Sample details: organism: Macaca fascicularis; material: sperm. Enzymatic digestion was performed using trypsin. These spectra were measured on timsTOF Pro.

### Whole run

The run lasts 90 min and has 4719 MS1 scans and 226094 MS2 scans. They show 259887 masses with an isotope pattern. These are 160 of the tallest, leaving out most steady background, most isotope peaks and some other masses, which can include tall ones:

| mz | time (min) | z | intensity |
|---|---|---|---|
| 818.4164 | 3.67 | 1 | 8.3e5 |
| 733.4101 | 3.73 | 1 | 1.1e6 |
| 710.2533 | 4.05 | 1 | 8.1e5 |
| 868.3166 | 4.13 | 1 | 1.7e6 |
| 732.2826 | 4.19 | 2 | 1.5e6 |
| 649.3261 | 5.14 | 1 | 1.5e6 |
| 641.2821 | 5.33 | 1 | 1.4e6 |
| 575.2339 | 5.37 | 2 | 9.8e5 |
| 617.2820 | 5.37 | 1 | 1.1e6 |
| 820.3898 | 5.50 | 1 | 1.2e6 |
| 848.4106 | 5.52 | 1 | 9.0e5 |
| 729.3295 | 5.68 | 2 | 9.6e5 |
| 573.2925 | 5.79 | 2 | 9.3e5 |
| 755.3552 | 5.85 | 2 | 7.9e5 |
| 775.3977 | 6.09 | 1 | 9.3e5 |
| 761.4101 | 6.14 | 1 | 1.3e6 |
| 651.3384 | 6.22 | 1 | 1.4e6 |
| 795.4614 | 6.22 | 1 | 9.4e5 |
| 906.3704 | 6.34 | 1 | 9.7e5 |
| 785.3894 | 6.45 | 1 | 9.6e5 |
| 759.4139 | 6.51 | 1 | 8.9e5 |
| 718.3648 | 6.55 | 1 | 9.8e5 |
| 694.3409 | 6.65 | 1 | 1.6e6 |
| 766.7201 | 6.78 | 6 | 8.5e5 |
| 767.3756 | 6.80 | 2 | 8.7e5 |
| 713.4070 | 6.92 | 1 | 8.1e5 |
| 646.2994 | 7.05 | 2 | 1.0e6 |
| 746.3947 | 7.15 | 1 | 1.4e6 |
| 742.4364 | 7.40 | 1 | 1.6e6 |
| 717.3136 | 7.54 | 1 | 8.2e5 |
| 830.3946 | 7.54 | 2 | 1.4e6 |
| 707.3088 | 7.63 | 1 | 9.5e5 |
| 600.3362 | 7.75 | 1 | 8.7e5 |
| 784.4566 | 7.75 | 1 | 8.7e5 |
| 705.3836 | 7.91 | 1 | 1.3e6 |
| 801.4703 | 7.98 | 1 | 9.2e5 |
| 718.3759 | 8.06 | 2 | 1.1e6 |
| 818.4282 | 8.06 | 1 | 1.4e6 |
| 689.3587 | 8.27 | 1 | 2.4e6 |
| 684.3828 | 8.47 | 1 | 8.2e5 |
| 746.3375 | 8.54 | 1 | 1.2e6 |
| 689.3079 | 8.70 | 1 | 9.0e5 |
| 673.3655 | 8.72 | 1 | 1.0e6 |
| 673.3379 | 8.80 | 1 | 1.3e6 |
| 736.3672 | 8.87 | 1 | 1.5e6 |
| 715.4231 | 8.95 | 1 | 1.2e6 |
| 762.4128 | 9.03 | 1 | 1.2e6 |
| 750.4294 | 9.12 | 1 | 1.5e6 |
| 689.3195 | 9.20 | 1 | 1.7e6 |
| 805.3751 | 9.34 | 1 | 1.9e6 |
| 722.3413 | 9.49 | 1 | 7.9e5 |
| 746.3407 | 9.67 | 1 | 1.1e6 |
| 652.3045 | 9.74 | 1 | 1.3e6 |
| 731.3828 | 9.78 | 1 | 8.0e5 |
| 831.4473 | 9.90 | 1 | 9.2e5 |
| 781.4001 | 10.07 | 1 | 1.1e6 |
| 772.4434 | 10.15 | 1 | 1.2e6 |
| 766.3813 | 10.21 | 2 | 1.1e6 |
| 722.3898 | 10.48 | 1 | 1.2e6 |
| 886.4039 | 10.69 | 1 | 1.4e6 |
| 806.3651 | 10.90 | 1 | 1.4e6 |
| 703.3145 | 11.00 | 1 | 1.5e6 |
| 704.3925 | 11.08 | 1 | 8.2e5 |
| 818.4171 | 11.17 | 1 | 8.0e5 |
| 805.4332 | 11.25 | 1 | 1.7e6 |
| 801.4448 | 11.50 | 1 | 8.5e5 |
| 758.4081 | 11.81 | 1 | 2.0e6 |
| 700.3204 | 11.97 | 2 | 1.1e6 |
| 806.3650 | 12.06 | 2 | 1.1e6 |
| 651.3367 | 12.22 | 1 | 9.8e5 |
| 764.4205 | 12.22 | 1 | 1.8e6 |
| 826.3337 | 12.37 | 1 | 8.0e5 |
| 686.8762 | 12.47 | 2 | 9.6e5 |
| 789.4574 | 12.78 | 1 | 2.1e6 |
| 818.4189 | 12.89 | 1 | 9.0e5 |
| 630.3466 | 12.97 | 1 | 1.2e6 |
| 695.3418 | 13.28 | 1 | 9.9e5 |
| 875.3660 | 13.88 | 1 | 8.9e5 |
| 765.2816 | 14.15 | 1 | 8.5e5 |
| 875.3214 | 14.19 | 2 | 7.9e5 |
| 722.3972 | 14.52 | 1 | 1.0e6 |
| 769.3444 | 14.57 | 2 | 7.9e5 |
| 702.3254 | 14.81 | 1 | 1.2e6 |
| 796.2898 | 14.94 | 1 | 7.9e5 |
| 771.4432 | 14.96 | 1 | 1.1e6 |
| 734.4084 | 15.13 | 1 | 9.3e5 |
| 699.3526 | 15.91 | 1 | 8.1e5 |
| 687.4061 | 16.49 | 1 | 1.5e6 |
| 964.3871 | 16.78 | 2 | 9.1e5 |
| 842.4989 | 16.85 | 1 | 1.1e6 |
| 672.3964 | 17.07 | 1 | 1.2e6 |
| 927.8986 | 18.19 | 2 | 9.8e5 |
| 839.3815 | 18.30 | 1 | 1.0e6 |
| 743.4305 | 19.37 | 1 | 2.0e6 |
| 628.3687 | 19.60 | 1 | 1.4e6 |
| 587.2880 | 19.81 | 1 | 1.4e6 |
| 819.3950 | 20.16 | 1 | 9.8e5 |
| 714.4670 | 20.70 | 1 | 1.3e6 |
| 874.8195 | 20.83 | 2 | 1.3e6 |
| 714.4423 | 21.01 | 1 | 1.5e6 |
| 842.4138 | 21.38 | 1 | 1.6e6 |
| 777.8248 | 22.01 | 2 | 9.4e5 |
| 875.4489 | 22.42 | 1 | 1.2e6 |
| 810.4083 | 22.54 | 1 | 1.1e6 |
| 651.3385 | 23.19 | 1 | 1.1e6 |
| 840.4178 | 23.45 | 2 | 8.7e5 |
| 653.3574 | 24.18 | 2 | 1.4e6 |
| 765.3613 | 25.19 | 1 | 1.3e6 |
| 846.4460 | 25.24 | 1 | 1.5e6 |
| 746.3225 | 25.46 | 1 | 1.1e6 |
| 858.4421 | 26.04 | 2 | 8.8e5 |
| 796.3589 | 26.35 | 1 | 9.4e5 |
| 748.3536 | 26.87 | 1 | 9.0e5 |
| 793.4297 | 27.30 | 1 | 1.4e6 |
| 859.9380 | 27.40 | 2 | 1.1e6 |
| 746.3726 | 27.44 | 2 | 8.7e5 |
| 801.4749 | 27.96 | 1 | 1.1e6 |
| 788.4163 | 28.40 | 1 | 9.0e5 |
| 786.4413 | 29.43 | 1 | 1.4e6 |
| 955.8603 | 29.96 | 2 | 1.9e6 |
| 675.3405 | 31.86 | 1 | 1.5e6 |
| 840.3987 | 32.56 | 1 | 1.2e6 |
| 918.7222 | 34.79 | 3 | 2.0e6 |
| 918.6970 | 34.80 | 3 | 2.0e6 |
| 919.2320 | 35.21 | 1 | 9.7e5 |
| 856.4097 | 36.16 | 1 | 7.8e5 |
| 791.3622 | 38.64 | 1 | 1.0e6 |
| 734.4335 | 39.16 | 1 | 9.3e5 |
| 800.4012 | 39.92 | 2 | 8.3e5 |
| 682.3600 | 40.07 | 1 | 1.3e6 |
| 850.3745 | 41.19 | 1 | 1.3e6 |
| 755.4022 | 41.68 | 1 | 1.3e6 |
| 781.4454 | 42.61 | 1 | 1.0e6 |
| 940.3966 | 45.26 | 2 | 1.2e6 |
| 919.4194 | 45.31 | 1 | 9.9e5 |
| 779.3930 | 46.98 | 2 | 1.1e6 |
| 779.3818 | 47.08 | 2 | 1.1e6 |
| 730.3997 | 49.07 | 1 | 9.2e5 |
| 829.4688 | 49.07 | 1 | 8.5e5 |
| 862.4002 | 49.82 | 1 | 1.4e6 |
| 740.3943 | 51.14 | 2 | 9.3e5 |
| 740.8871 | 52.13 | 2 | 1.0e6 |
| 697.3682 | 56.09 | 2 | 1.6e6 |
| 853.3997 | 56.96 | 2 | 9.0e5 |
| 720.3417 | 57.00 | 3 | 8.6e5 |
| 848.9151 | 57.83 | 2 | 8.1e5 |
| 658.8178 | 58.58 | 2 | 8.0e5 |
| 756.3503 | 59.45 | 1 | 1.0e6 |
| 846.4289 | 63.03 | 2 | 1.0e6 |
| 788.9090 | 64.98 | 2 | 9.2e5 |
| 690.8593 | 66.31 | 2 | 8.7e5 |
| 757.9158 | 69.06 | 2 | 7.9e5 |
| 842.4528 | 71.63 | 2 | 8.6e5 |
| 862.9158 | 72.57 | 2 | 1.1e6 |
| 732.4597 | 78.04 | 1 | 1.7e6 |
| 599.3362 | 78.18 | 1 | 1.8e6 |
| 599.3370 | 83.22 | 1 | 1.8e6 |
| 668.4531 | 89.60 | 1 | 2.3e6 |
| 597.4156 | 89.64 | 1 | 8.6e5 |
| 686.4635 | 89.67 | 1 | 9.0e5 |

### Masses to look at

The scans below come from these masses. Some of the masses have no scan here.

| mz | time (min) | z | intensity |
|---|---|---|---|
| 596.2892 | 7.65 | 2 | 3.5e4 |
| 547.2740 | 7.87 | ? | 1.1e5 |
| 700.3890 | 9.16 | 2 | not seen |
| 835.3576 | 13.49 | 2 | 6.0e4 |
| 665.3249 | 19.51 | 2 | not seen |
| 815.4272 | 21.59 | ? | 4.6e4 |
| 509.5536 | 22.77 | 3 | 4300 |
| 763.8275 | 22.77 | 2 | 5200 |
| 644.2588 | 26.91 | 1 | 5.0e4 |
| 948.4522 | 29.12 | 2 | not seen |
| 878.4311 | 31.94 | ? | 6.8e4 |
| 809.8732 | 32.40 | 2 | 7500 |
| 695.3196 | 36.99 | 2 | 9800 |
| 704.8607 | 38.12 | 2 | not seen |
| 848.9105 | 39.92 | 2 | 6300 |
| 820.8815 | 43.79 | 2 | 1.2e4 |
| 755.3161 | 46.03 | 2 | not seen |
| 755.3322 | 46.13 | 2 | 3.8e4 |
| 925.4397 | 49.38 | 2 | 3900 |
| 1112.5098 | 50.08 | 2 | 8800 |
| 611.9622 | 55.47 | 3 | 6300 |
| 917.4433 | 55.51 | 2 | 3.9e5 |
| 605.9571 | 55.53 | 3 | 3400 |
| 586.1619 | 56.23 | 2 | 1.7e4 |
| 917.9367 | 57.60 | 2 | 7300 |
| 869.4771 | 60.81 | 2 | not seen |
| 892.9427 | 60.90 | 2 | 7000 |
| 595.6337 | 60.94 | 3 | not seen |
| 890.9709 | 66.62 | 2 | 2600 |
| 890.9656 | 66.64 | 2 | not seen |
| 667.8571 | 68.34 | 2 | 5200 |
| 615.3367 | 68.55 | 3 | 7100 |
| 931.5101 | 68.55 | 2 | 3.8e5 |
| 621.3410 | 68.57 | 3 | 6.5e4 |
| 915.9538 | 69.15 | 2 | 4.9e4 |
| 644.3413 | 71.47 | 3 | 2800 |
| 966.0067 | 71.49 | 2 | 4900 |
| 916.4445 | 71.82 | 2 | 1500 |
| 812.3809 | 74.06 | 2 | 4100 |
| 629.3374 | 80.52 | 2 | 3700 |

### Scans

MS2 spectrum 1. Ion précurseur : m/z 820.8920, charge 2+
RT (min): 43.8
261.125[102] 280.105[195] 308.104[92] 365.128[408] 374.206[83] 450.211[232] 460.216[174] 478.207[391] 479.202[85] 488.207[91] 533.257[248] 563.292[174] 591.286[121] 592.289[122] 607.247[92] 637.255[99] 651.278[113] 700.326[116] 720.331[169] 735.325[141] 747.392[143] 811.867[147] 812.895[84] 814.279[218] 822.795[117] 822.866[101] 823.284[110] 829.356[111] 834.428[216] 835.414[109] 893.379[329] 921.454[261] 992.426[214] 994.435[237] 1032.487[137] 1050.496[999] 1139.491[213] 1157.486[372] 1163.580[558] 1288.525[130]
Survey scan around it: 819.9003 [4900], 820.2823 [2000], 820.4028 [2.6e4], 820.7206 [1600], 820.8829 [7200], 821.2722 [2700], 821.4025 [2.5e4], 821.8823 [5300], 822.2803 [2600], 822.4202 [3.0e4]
What it could be:
1. C(cam)FGLIESSTLEQTR (firm)
Fragment annotation:
280.105 → a2
308.104 → b2
365.128 → b3
450.211 → a4
478.207 → b4
533.257 → y4
563.292 → a5
591.286 → b5
720.331 → b6
747.392 → y6
834.428 → y7
921.454 → y8
1032.487 → y9-18
1050.496 → y9
1163.580 → y10

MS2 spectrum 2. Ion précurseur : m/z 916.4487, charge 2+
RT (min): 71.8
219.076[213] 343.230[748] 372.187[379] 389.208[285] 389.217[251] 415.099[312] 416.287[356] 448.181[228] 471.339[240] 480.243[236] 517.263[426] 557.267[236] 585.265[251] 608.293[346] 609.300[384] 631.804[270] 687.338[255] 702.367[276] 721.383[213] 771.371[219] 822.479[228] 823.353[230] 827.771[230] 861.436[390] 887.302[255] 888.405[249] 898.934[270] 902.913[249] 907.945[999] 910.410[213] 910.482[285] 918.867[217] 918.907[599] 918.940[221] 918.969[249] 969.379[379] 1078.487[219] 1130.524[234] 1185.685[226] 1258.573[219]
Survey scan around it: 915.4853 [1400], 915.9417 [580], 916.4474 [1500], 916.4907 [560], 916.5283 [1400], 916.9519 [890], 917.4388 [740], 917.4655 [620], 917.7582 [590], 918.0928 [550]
What it could be:
1. QFLQGQN(deam)FFLQEFGK (speculative)
2. QFLQGQNFFLQEFGK isolated at M+1 (speculative)
3. QFLQGQ(deam)NFFLQEFGK (speculative)
4. QFLQ(deam)GQNFFLQEFGK (speculative)
Fragment annotation under the best match:
372.187 → b3-17
389.217 → b3
448.181 → internal GQN(deam)F
480.243 → y4
557.267 → b5-17
608.293 → y5
721.383 → y6
907.945 → parent-17^2

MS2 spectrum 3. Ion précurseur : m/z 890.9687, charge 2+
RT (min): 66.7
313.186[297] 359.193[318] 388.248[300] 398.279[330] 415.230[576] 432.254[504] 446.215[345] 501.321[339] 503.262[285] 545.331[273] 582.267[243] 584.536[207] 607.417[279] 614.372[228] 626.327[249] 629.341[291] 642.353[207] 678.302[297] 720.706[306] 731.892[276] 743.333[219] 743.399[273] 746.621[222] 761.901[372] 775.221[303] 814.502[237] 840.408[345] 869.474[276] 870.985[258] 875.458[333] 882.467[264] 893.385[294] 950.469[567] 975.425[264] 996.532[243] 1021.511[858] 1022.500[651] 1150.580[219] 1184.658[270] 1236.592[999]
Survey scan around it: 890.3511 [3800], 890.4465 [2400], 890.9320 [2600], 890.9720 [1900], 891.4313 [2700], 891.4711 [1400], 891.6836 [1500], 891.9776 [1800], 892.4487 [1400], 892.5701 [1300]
What it could be:
1. FK(carb)LISQAYEVLSDPK (tentative)
Fragment annotation:
359.193 → y3
415.230 → b3-17
432.254 → b3
446.215 → y4
545.331 → b4
614.372 → b5-18
731.892 → y13^2
743.399 → b6-17
882.467 → parent-17^2
950.469 → y8
1021.511 → y9
1236.592 → y11

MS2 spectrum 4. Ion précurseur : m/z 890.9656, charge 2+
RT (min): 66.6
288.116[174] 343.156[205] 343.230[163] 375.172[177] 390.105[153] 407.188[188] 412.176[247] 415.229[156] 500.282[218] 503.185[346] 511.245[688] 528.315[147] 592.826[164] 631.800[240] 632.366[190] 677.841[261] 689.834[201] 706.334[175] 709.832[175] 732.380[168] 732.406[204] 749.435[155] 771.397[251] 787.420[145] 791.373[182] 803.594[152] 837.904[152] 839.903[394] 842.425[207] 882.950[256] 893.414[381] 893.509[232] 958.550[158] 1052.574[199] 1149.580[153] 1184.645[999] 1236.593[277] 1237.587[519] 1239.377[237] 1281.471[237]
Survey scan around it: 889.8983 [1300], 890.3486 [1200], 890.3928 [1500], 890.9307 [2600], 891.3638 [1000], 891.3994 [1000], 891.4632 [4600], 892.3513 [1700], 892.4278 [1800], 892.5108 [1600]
What it could be: unassigned

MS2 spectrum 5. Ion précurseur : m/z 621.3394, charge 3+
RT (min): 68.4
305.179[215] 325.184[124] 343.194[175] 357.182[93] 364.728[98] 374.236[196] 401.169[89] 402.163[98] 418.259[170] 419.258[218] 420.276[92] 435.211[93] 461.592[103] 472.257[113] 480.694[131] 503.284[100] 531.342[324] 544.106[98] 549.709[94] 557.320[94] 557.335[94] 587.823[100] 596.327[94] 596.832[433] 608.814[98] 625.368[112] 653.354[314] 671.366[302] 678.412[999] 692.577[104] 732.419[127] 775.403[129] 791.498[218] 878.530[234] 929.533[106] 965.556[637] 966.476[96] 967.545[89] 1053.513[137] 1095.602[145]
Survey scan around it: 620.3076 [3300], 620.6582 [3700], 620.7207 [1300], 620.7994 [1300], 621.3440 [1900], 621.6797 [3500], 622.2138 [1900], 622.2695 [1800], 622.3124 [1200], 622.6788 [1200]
What it could be:
1. TLTQLNPESSLFIIASK (firm)
Fragment annotation:
305.179 → y3
325.184 → internal LNP
343.194 → internal LTQ
418.259 → y4
531.342 → y5
557.335 → b5
587.823 → y11-17^2
596.327 → y11^2
653.354 → y12^2
671.366 → b6
678.412 → y6
791.498 → y7
878.530 → y8
965.556 → y9
966.476 → b9-18
1053.513 → b10-18

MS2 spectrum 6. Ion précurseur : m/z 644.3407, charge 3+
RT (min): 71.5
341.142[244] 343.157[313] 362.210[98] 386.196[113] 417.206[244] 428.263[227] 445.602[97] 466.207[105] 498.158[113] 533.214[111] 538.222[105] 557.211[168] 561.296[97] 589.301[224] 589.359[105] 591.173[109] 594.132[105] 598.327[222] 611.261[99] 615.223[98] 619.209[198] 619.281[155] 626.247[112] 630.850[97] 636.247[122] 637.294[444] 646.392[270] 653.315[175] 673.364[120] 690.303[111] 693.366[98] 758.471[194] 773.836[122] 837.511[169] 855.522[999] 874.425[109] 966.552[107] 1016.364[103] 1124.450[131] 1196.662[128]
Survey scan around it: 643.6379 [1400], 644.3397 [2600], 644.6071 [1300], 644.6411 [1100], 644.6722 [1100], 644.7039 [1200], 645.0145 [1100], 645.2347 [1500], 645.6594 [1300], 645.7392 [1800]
What it could be:
1. VVDGAFFPNEPLGLLSQK (good)
Fragment annotation:
341.142 → internal PNE
343.157 → internal VDGA
362.210 → y3
428.263 → y8^2
561.296 → a6
589.301 → b6
598.327 → y11^2
758.471 → y7
837.511 → y8-18
855.522 → y8
966.552 → y9-18

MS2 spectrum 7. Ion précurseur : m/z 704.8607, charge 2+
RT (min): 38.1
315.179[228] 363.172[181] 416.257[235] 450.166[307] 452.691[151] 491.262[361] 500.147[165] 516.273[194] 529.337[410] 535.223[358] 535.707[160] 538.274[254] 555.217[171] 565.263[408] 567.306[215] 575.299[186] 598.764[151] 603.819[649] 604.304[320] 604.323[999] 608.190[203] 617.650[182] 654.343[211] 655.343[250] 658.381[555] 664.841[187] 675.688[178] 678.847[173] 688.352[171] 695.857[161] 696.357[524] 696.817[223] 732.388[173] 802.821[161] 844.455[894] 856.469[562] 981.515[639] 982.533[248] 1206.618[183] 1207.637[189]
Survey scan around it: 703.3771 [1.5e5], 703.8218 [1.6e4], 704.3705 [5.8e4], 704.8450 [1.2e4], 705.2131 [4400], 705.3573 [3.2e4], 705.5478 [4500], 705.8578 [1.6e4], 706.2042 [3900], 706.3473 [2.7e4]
What it could be:
1. TTGPAHWELLQR (firm)
Fragment annotation:
363.172 → internal GPAH
416.257 → y3
491.262 → y7^2
529.337 → y4
565.263 → b6
575.299 → y9^2
603.819 → y10^2
654.343 → y11^2
658.381 → y5
695.857 → parent-18^2
696.357 → parent-17^2
844.455 → y6
981.515 → y7
1206.618 → y10

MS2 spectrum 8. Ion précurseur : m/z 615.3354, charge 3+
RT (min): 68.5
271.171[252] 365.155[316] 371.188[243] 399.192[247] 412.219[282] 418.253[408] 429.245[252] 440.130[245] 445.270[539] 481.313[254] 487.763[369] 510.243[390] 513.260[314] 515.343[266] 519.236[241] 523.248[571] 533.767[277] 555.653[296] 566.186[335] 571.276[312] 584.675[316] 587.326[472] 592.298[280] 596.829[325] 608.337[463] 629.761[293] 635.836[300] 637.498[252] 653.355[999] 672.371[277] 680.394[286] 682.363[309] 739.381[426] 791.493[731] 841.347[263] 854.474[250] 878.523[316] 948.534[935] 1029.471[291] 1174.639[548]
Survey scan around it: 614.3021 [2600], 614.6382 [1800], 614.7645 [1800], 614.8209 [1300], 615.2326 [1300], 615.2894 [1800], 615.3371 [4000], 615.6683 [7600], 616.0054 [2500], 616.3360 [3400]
What it could be:
1. TLTQLNPES(-h2o)SLFIIASK (speculative)
2. T(-h2o)LTQLNPESSLFIIASK (speculative)
3. TLT(-h2o)QLNPESSLFIIASK (speculative)
4. TLTQLNPE(-h2o)SSLFIIASK (speculative)
Fragment annotation under the best match:
587.326 → y11^2
635.836 → y12-17^2
653.355 → b6-18
791.493 → y7
878.523 → y8

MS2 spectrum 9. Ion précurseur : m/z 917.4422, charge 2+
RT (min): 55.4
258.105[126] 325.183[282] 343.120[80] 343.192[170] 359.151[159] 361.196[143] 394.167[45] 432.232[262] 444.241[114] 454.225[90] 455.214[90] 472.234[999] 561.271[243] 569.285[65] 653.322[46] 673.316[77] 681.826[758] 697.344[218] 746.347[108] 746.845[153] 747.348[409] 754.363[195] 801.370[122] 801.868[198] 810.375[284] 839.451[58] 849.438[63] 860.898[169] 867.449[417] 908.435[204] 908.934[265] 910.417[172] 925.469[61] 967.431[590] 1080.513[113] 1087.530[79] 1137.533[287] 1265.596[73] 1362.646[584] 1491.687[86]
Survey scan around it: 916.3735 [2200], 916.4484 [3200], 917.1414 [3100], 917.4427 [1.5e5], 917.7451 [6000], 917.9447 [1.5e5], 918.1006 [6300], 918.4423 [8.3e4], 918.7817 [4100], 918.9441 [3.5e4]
What it could be:
1. ITQEPQGLGYWEAWR (firm)
Fragment annotation:
258.105 → internal QE
325.183 → b3-18
343.192 → b3
359.151 → internal TQE
361.196 → y2
432.232 → y3
444.241 → a4
454.225 → b4-18
455.214 → b4-17
472.234 → b4
561.271 → y4
569.285 → b5
673.316 → y11-17^2
681.826 → y11^2
697.344 → b6
746.347 → y12^2
746.845 → y12^2 M+1
747.348 → y5
754.363 → b7
801.370 → y13-18^2
801.868 → y13-17^2
810.375 → y13^2
839.451 → a8
849.438 → b8-18
860.898 → y14^2
867.449 → b8
908.435 → parent-18^2
908.934 → parent-17^2
910.417 → y6
967.431 → y7
1080.513 → y8
1087.530 → b10
1137.533 → y9
1265.596 → y10
1362.646 → y11
1491.687 → y12

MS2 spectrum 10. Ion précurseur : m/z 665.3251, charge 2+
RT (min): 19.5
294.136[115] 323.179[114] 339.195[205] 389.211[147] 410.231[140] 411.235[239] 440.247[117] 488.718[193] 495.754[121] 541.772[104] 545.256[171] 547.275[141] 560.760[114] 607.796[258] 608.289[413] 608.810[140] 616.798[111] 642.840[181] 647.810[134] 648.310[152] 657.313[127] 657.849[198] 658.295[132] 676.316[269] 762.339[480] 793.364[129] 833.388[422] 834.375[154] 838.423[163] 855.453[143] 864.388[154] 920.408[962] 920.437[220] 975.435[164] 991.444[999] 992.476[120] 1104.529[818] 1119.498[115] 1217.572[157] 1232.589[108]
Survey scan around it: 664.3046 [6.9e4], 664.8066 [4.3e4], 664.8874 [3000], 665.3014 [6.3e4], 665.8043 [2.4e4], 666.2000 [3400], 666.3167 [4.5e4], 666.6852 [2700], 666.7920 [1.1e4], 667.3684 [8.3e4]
What it could be:
1. PQIASASEYAHR (firm)
Fragment annotation:
339.195 → b3
410.231 → b4
607.796 → y11-18^2
608.289 → y11-17^2
616.798 → y11^2
657.313 → y5-18
658.295 → y5-17
762.339 → y6
833.388 → y7
920.408 → y8
991.444 → y9
1104.529 → y10
1232.589 → y11

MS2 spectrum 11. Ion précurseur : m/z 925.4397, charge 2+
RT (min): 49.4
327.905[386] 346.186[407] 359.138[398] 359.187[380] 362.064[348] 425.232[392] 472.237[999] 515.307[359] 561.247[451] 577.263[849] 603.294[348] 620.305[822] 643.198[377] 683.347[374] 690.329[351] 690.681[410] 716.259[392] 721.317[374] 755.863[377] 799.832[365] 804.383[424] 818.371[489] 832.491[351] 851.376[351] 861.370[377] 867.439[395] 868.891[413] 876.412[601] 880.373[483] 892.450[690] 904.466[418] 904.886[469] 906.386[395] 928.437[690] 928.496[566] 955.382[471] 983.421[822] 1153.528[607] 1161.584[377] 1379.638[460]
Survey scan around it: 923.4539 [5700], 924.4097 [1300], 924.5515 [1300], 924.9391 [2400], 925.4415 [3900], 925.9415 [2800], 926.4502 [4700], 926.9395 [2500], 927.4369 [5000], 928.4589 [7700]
What it could be:
1. ITQEPQGLGYWEAW(ox)R (speculative)
Fragment annotation:
472.237 → b4
577.263 → y4
818.371 → y13^2
867.439 → b8
868.891 → y14^2
983.421 → y7
1153.528 → y9

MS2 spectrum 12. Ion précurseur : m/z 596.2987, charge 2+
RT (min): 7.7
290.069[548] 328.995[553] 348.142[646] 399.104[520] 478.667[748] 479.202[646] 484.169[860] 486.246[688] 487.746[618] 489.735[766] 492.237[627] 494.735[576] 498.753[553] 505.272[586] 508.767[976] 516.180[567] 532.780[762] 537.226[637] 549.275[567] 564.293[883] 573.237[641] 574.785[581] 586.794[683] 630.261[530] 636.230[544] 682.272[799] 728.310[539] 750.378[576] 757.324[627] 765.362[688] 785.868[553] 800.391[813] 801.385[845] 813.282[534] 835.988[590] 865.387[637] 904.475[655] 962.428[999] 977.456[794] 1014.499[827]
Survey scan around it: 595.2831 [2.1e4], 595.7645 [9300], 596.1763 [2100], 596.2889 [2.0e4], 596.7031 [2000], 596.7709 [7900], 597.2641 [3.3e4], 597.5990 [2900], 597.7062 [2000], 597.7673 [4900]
What it could be:
1. LTLSM(ox)RPDDK (tentative)
Fragment annotation:
800.391 → y7-64
977.456 → y8

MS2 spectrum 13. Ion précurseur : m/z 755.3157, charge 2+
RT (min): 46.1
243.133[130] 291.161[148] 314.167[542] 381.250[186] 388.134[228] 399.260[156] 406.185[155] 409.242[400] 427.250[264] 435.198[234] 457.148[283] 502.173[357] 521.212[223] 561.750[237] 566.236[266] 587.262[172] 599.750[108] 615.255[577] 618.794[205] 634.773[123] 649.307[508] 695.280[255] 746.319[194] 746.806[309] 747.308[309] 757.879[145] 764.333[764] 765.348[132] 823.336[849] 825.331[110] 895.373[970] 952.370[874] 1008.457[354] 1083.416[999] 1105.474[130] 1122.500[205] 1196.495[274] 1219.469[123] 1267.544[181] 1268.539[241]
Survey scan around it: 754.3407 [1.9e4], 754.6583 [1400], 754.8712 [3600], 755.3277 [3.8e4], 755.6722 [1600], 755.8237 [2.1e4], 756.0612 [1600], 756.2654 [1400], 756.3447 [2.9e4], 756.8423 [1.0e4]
What it could be:
1. C(pyrocam)MINLMDKDDSGK (fair)
Fragment annotation:
291.161 → y3
388.134 → b3
406.185 → y4
502.173 → b4
521.212 → y5
561.750 → y10^2
587.262 → a5
615.255 → b5
649.307 → y6
746.319 → parent-18^2
746.806 → parent-17^2
747.308 → y7-17
764.333 → y7
895.373 → y8
1008.457 → y9
1105.474 → y10-17
1122.500 → y10
1219.469 → b10

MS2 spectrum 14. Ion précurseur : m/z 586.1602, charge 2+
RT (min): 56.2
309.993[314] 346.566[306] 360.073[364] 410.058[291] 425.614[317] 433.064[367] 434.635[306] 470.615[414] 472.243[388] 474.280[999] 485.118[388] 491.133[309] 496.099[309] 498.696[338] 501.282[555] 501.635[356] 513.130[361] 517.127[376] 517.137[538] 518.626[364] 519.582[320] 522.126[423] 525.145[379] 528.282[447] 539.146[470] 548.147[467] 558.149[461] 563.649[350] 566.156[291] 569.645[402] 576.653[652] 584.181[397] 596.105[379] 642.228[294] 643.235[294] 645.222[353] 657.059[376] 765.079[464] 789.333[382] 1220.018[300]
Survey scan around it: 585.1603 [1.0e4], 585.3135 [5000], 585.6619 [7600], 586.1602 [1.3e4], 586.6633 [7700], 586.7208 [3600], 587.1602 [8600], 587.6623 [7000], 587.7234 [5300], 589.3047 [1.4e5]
What it could be: no peptide assigned

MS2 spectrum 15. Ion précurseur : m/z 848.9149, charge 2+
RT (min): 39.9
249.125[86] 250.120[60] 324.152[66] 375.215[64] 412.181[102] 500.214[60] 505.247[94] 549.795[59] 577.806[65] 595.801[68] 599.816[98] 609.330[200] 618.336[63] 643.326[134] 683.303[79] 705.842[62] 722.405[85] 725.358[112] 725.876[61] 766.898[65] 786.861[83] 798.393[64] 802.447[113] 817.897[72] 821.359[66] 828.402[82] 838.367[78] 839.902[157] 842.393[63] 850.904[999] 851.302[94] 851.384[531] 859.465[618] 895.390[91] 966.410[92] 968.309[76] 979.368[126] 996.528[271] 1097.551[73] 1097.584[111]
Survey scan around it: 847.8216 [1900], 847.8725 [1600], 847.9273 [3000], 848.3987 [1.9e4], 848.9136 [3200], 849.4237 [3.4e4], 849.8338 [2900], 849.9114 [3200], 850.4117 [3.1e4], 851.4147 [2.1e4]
What it could be:
1. TFYSTTHGALLSGWR (firm)
Fragment annotation:
249.125 → b2
412.181 → b3
505.247 → y4
599.816 → y11^2
618.336 → y5
643.326 → y12^2
683.303 → b6-18
798.393 → y14^2
802.447 → y7
838.367 → b7
839.902 → parent-18^2
859.465 → y8
895.390 → b8
966.410 → b9
996.528 → y9
1097.584 → y10

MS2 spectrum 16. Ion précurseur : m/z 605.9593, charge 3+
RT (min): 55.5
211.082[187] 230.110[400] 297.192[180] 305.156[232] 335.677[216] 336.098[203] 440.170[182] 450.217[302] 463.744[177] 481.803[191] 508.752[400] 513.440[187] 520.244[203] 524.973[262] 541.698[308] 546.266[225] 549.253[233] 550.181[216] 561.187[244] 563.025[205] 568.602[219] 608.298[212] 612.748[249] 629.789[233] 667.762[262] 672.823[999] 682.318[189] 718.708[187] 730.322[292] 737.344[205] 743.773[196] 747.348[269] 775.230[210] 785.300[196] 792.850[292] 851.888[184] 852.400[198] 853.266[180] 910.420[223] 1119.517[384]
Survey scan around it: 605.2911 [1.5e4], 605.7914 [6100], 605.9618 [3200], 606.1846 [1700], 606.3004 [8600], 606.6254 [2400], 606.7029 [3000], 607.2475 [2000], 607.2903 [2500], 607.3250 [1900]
What it could be: unassigned

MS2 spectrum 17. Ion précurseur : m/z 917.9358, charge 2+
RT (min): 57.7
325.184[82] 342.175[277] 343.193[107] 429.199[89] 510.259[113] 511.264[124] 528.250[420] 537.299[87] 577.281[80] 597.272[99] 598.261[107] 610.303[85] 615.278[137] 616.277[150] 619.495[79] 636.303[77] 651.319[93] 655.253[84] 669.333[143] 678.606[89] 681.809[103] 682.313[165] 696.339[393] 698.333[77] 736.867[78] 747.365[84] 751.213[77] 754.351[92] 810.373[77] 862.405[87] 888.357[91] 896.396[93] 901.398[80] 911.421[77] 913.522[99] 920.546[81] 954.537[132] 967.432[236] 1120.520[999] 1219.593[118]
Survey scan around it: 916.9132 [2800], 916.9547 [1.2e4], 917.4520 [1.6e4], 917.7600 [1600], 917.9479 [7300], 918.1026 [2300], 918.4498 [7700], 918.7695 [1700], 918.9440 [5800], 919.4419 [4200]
What it could be:
1. ITQEPQ(deam)GLGYWEAWR (speculative)
2. ITQEPQGLGYWEAWR isolated at M+1 (speculative)
Fragment annotation under the best match:
325.184 → b3-18
343.193 → b3
682.313 → y11^2
698.333 → b6
747.365 → y5
967.432 → y7
1120.520 → y9-17

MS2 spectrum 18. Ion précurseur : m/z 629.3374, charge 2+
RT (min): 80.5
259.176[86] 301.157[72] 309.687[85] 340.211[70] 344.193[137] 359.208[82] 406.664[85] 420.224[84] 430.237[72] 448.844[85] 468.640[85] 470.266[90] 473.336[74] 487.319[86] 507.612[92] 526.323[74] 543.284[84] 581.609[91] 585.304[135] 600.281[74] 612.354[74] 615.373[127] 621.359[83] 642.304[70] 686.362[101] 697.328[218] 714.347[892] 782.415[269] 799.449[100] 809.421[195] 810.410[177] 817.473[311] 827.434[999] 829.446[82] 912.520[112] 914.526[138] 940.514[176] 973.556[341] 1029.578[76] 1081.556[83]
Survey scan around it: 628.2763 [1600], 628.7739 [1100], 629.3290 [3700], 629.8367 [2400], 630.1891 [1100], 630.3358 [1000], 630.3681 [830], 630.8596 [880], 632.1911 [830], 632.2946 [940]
What it could be:
1. IPQGFGNLLEGL (tentative)
Fragment annotation:
526.323 → y5-18
543.284 → b5
686.362 → a7
697.328 → b7-17
714.347 → b7
799.449 → a8
809.421 → b8-18
810.410 → b8-17
827.434 → b8
940.514 → b9

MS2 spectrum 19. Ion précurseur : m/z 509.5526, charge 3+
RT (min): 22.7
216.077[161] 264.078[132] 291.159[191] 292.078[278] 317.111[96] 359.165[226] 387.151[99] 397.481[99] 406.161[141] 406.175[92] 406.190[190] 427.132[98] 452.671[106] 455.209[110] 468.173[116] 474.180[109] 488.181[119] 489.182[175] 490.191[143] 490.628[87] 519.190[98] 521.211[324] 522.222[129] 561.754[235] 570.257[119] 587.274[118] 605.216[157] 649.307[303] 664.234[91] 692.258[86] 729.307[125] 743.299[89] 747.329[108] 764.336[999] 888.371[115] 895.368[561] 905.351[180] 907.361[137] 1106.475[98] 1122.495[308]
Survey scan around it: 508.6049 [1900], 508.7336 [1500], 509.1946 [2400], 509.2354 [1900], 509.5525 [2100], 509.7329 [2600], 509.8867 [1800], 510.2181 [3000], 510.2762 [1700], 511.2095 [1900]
What it could be:
1. C(cam)MINLMDKDDSGK (firm)
Fragment annotation:
264.078 → a2
291.159 → y3
292.078 → b2
387.151 → b3-18
406.190 → y4
474.180 → internal DKDD
490.191 → internal MDKD
521.211 → y5
561.754 → y10^2
649.307 → y6
764.336 → y7
895.368 → y8
1122.495 → y10

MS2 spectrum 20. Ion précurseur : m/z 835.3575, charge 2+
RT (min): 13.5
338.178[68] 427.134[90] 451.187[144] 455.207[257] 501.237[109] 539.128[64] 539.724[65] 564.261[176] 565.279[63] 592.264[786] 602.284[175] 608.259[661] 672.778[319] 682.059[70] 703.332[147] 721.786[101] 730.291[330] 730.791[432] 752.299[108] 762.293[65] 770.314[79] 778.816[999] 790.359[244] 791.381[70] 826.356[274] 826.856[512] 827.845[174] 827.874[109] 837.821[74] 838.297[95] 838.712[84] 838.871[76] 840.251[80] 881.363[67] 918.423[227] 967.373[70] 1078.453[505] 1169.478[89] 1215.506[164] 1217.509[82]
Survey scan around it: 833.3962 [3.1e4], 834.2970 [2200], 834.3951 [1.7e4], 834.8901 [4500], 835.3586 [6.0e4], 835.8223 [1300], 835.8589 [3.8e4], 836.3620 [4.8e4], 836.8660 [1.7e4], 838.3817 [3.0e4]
What it could be:
1. LPDEHC(cam)QSTTYYR (firm)
Fragment annotation:
338.178 → y2
427.134 → internal EHC(cam)
455.207 → b4
501.237 → y3
539.724 → y8^2
592.264 → b5
602.284 → y4
608.259 → y9^2
672.778 → y10^2
703.332 → y5
721.786 → y11-17^2
730.291 → y11^2
730.791 → y11^2 M+1
752.299 → b6
770.314 → y12-17^2
778.816 → y12^2
790.359 → y6
826.356 → parent-18^2
826.856 → parent-17^2
918.423 → y7
967.373 → b8
1078.453 → y8
1169.478 → b10
1215.506 → y9

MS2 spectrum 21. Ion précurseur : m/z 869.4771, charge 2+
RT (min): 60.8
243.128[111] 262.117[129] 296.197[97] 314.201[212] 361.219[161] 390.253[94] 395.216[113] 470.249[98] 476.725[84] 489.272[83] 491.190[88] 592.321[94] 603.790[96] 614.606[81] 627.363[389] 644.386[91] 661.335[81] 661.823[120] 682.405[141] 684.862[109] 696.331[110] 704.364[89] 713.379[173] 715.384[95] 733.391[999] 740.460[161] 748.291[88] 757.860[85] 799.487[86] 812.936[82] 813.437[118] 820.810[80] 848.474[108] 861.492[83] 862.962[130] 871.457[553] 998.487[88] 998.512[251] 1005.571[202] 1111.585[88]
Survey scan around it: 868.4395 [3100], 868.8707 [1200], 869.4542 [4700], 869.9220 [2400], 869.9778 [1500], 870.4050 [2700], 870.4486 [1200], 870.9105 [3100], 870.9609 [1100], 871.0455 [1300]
What it could be:
1. ITVLEALQHPFQVSR (good)
Fragment annotation:
296.197 → b3-18
314.201 → b3
361.219 → y3
489.272 → y4
627.363 → b6
704.364 → y12-17^2
715.384 → y6-18
733.391 → y6
740.460 → b7
812.936 → y14^2
813.437 → y14^2 M+1
998.512 → y8
1005.571 → b9
1111.585 → y9

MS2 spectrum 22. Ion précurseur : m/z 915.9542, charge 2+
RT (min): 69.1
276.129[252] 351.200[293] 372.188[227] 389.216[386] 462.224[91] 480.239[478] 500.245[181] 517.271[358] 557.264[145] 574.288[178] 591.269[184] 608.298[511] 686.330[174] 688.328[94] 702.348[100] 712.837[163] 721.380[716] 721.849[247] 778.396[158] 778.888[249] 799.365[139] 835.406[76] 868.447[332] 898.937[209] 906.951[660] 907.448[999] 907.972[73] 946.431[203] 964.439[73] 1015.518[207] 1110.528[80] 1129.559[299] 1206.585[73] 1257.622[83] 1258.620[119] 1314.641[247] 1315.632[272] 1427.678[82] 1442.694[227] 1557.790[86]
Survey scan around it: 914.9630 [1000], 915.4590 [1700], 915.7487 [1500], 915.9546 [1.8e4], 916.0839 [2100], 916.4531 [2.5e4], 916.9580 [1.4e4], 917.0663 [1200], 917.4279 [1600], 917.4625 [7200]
What it could be:
1. QFLQGQNFFLQEFGK (firm)
Fragment annotation:
276.129 → b2
351.200 → y3
372.188 → b3-17
389.216 → b3
462.224 → y4-18
480.239 → y4
500.245 → b4-17
517.271 → b4
557.264 → b5-17
574.288 → b5
591.269 → y5-17
608.298 → y5
702.348 → b6
712.837 → y12-18^2
721.380 → y6
721.849 → y12^2
778.396 → y13^2
799.365 → b7-17
868.447 → y7
906.951 → parent-18^2
907.448 → parent-17^2
946.431 → b8-17
1015.518 → y8
1110.528 → b9
1129.559 → y9
1206.585 → b10-17
1257.622 → y10
1258.620 → y10 M+1
1314.641 → y11
1442.694 → y12

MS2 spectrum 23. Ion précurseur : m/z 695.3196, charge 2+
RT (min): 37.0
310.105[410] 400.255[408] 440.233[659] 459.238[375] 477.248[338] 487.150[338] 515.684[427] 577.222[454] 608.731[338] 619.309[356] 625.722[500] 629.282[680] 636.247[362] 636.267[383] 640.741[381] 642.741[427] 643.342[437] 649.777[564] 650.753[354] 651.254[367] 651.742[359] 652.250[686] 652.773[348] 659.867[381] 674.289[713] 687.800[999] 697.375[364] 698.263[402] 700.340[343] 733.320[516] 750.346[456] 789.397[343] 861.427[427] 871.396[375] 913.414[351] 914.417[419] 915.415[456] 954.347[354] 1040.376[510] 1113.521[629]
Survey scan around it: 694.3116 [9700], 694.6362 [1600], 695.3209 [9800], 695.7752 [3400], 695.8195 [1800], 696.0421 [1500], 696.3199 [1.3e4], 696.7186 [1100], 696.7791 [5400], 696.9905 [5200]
What it could be:
1. EFSIYMTK(carb)DGR (tentative)
Fragment annotation:
619.309 → y5
733.320 → y6-17
750.346 → y6
913.414 → y7
1113.521 → y9

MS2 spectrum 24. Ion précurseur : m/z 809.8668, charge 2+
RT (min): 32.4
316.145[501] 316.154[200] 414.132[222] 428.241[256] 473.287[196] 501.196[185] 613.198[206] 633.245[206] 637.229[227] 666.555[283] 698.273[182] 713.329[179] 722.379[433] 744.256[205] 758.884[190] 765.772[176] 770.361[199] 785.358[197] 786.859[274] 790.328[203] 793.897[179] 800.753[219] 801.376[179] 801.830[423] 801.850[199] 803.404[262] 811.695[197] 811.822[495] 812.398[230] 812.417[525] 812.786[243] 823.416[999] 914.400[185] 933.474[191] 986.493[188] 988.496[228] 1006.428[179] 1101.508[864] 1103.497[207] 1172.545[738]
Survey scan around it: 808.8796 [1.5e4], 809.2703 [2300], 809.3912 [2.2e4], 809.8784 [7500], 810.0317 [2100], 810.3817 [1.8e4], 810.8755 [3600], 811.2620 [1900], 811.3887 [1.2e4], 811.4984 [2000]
What it could be:
1. VTDMADYTYSTVPR (good)
Fragment annotation:
316.154 → b3
633.245 → b6
722.379 → y6
801.376 → parent-17^2
823.416 → y7
986.493 → y8
1101.508 → y9
1172.545 → y10

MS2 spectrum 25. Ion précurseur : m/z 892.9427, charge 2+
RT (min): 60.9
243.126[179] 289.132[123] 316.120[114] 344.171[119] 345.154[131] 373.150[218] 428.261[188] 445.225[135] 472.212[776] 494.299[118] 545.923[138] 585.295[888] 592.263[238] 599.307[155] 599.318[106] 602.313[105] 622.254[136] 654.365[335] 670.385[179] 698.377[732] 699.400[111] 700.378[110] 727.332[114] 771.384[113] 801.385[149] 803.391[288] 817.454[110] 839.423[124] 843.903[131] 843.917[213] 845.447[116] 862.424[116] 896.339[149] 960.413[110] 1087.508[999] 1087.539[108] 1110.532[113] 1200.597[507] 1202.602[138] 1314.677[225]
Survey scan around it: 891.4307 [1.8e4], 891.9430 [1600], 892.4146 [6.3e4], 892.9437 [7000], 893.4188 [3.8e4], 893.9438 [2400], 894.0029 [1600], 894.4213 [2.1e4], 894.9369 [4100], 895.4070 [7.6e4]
What it could be:
1. VGWEILPEEVHYWK (tentative)
Fragment annotation:
472.212 → b4
585.295 → b5
592.263 → internal PEEVH
670.385 → a6
698.377 → b6
1087.508 → y8
1200.597 → y9

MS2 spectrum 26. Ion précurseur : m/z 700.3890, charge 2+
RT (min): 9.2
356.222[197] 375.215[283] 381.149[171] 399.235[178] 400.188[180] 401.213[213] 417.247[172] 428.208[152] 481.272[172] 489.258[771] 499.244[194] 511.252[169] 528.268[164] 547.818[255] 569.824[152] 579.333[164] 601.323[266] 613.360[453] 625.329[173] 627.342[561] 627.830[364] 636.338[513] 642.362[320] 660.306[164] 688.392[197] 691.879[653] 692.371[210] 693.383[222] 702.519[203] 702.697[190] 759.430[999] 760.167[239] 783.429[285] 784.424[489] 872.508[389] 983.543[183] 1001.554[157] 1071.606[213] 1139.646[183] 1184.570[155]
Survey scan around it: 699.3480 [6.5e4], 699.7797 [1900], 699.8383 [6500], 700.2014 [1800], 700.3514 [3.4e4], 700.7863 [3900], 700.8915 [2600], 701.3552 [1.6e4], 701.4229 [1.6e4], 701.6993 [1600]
What it could be:
1. KAEAQIAAKNLDK (firm)
Fragment annotation:
375.215 → y3
489.258 → y4
511.252 → b5-17
528.268 → b5
569.824 → b11^2
627.342 → b12^2
627.830 → y12-17^2
636.338 → y12^2
688.392 → y6
691.879 → parent-17^2
759.430 → y7
783.429 → b8
872.508 → y8
983.543 → y9-17
1071.606 → y10

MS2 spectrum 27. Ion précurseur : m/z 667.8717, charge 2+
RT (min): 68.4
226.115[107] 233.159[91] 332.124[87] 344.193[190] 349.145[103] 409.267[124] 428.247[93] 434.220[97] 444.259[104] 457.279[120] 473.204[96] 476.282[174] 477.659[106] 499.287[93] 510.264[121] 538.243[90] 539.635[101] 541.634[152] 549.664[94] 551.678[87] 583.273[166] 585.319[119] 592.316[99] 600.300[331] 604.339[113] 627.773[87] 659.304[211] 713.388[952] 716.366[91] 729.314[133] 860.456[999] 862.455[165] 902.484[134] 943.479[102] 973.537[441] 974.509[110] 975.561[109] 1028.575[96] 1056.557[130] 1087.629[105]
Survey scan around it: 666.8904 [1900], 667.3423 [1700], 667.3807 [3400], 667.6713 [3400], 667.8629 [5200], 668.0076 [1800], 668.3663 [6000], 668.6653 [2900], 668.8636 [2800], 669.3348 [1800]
What it could be:
1. FTLLFLQEAPR (good)
Fragment annotation:
344.193 → b3-18
457.279 → b4-18
583.273 → y5-17
600.300 → y5
604.339 → b5-18
713.388 → y6
860.456 → y7
973.537 → y8

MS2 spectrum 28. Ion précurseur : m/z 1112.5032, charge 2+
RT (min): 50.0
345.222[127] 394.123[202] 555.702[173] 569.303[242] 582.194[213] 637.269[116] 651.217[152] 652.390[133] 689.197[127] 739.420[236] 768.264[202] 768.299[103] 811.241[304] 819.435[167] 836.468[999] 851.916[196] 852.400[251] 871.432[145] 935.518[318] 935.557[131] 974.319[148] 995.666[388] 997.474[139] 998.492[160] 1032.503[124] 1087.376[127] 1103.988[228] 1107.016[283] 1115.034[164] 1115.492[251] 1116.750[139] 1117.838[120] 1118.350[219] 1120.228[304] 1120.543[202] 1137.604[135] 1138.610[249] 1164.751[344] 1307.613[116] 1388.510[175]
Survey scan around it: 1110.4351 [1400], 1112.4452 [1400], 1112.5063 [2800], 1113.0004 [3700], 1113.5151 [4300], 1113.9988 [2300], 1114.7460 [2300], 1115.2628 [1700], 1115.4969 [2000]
What it could be:
1. DDYQEC(cam)YLAMVPSHAVVAR (firm)
Fragment annotation:
345.222 → y3
394.123 → b3
569.303 → y11^2
651.217 → b5
652.390 → y6
739.420 → y7
811.241 → b6
819.435 → y8-17
836.468 → y8
851.916 → y15^2
935.557 → y9
974.319 → b7
997.474 → y17^2
1087.376 → b8
1103.988 → parent-17^2
1137.604 → y11

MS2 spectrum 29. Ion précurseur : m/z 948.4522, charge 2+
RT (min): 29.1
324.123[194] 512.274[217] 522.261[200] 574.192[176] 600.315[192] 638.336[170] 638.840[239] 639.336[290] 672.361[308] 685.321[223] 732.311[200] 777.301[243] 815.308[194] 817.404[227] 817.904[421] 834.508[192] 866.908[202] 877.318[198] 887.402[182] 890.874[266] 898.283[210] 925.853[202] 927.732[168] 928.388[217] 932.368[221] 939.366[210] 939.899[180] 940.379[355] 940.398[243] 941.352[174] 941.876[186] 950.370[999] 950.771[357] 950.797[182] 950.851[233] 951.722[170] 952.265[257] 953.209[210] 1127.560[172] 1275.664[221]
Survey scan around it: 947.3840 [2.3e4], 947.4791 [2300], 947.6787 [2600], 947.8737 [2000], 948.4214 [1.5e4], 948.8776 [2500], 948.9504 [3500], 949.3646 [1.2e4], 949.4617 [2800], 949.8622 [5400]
What it could be:
1. FDTQEHGPQAITGLEPR (speculative)
2. MEPAERAGGRDPLEPGGR isolated at M+1 (speculative)
Fragment annotation under the best match:
638.336 → y12^2
638.840 → y12^2 M+1
639.336 → y12^2 M+2
672.361 → y6
817.404 → y15^2
817.904 → y15^2 M+1
1275.664 → y12

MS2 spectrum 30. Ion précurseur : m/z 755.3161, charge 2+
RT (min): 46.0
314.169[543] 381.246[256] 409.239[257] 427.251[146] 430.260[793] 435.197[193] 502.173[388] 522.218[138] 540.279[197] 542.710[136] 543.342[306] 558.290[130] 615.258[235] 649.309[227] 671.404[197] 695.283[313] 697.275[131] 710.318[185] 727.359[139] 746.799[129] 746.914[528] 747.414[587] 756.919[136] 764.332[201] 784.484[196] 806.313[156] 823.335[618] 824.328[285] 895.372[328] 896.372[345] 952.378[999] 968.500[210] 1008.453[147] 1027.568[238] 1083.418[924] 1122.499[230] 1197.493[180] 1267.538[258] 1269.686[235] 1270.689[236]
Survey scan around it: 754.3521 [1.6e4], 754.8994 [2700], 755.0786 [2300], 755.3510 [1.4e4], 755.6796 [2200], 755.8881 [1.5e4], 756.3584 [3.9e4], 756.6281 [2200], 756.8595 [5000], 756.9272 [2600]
What it could be:
1. C(pyrocam)MINLMDKDDSGK (speculative)
Fragment annotation:
502.173 → b4
615.258 → b5
649.309 → y6
746.799 → parent-17^2
764.332 → y7
895.372 → y8
896.372 → y8 M+1
1008.453 → y9
1122.499 → y10

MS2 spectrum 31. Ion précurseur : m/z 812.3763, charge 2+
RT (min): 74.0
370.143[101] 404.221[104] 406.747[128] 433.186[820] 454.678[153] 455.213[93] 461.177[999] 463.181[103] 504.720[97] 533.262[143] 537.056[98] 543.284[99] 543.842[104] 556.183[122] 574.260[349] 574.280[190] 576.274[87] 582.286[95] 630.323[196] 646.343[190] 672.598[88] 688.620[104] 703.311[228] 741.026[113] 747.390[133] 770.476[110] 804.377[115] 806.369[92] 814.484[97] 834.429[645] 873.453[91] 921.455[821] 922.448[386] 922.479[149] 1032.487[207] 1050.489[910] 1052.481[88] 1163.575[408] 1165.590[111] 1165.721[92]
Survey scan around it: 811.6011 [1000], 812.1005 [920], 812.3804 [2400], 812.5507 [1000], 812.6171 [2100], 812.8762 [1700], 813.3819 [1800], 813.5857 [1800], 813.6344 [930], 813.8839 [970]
Relative to scan 1, the neutral mass is about 17.03 Da lighter. Shared peaks include scan 1's y4, y6, y7, y8, y9 and y10. Moved by the same mass: scan 1's b4 to 461.177, b5 to 574.260, b6 to 703.311.
What it could be:
1. C(pyrocam)FGLIESSTLEQTR (fair)
Fragment annotation:
404.221 → y3
433.186 → a4
461.177 → b4
533.262 → y4
574.260 → b5
582.286 → y10^2
630.323 → y11-17^2
646.343 → y5
703.311 → b6
747.390 → y6
834.429 → y7
921.455 → y8
1032.487 → y9-18
1050.489 → y9
1163.575 → y10

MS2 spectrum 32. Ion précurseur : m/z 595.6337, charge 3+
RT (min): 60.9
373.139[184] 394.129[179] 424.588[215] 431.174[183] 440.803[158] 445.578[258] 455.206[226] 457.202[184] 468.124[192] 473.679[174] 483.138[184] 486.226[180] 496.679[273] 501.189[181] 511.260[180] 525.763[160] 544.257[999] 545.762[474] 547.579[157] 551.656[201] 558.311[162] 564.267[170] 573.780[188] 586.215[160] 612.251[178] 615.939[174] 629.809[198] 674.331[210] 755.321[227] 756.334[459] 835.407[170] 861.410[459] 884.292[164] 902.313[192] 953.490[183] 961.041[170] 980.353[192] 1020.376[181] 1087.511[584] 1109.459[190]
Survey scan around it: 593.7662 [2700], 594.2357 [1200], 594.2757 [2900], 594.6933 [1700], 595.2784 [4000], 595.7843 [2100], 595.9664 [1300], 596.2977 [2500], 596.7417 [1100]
What it could be:
1. VGWEILPEEVHYWK (tentative)
Fragment annotation:
544.257 → y8^2
861.410 → y6
1087.511 → y8

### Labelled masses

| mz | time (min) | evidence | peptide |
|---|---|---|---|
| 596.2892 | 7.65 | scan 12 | LTLSM(ox)RPDDK (uncertain) |
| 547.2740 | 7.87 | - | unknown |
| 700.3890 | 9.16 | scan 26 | KAEAQIAAKNLDK |
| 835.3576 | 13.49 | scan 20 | LPDEHC(cam)QSTTYYR |
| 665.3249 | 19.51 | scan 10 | PQIASASEYAHR |
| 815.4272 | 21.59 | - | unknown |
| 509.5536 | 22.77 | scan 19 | C(cam)MINLMDKDDSGK |
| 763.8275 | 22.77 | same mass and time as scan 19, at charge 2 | C(cam)MINLMDKDDSGK |
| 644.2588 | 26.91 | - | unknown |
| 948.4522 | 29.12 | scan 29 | FDTQEHGPQAITGLEPR (only a guess) |
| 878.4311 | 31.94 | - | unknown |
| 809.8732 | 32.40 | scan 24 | VTDMADYTYSTVPR |
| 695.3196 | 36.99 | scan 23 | EFSIYMTK(carb)DGR (only a guess) |
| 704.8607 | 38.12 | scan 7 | TTGPAHWELLQR |
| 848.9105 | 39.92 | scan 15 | TFYSTTHGALLSGWR |
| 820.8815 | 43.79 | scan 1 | C(cam)FGLIESSTLEQTR |
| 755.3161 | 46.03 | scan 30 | C(pyrocam)MINLMDKDDSGK (only a guess) |
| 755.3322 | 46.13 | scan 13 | C(pyrocam)MINLMDKDDSGK (uncertain) |
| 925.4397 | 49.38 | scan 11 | ITQEPQGLGYWEAW(ox)R (only a guess) |
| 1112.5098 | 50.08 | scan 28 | DDYQEC(cam)YLAMVPSHAVVAR |
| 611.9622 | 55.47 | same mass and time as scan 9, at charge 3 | ITQEPQGLGYWEAWR |
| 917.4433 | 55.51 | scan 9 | ITQEPQGLGYWEAWR |
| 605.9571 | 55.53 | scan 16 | unknown |
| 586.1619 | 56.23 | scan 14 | unknown |
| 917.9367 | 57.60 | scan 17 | ITQEPQ(deam)GLGYWEAWR (only a guess) |
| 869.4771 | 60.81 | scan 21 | ITVLEALQHPFQVSR |
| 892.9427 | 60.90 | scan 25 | VGWEILPEEVHYWK (uncertain) |
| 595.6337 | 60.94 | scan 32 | VGWEILPEEVHYWK (uncertain) |
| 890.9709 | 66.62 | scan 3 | FK(carb)LISQAYEVLSDPK (only a guess) |
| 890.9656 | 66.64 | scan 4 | unknown |
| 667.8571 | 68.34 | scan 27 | FTLLFLQEAPR |
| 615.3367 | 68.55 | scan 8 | TLTQLNPES(-h2o)SLFIIASK (only a guess) |
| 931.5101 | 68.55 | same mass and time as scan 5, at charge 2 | TLTQLNPESSLFIIASK |
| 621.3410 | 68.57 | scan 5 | TLTQLNPESSLFIIASK |
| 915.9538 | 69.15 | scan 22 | QFLQGQNFFLQEFGK |
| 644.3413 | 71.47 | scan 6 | VVDGAFFPNEPLGLLSQK |
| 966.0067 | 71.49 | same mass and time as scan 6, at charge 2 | VVDGAFFPNEPLGLLSQK |
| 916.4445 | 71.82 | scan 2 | QFLQGQN(deam)FFLQEFGK (only a guess) |
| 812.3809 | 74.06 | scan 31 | C(pyrocam)FGLIESSTLEQTR (uncertain) |
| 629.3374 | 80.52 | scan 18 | IPQGFGNLLEGL (only a guess) |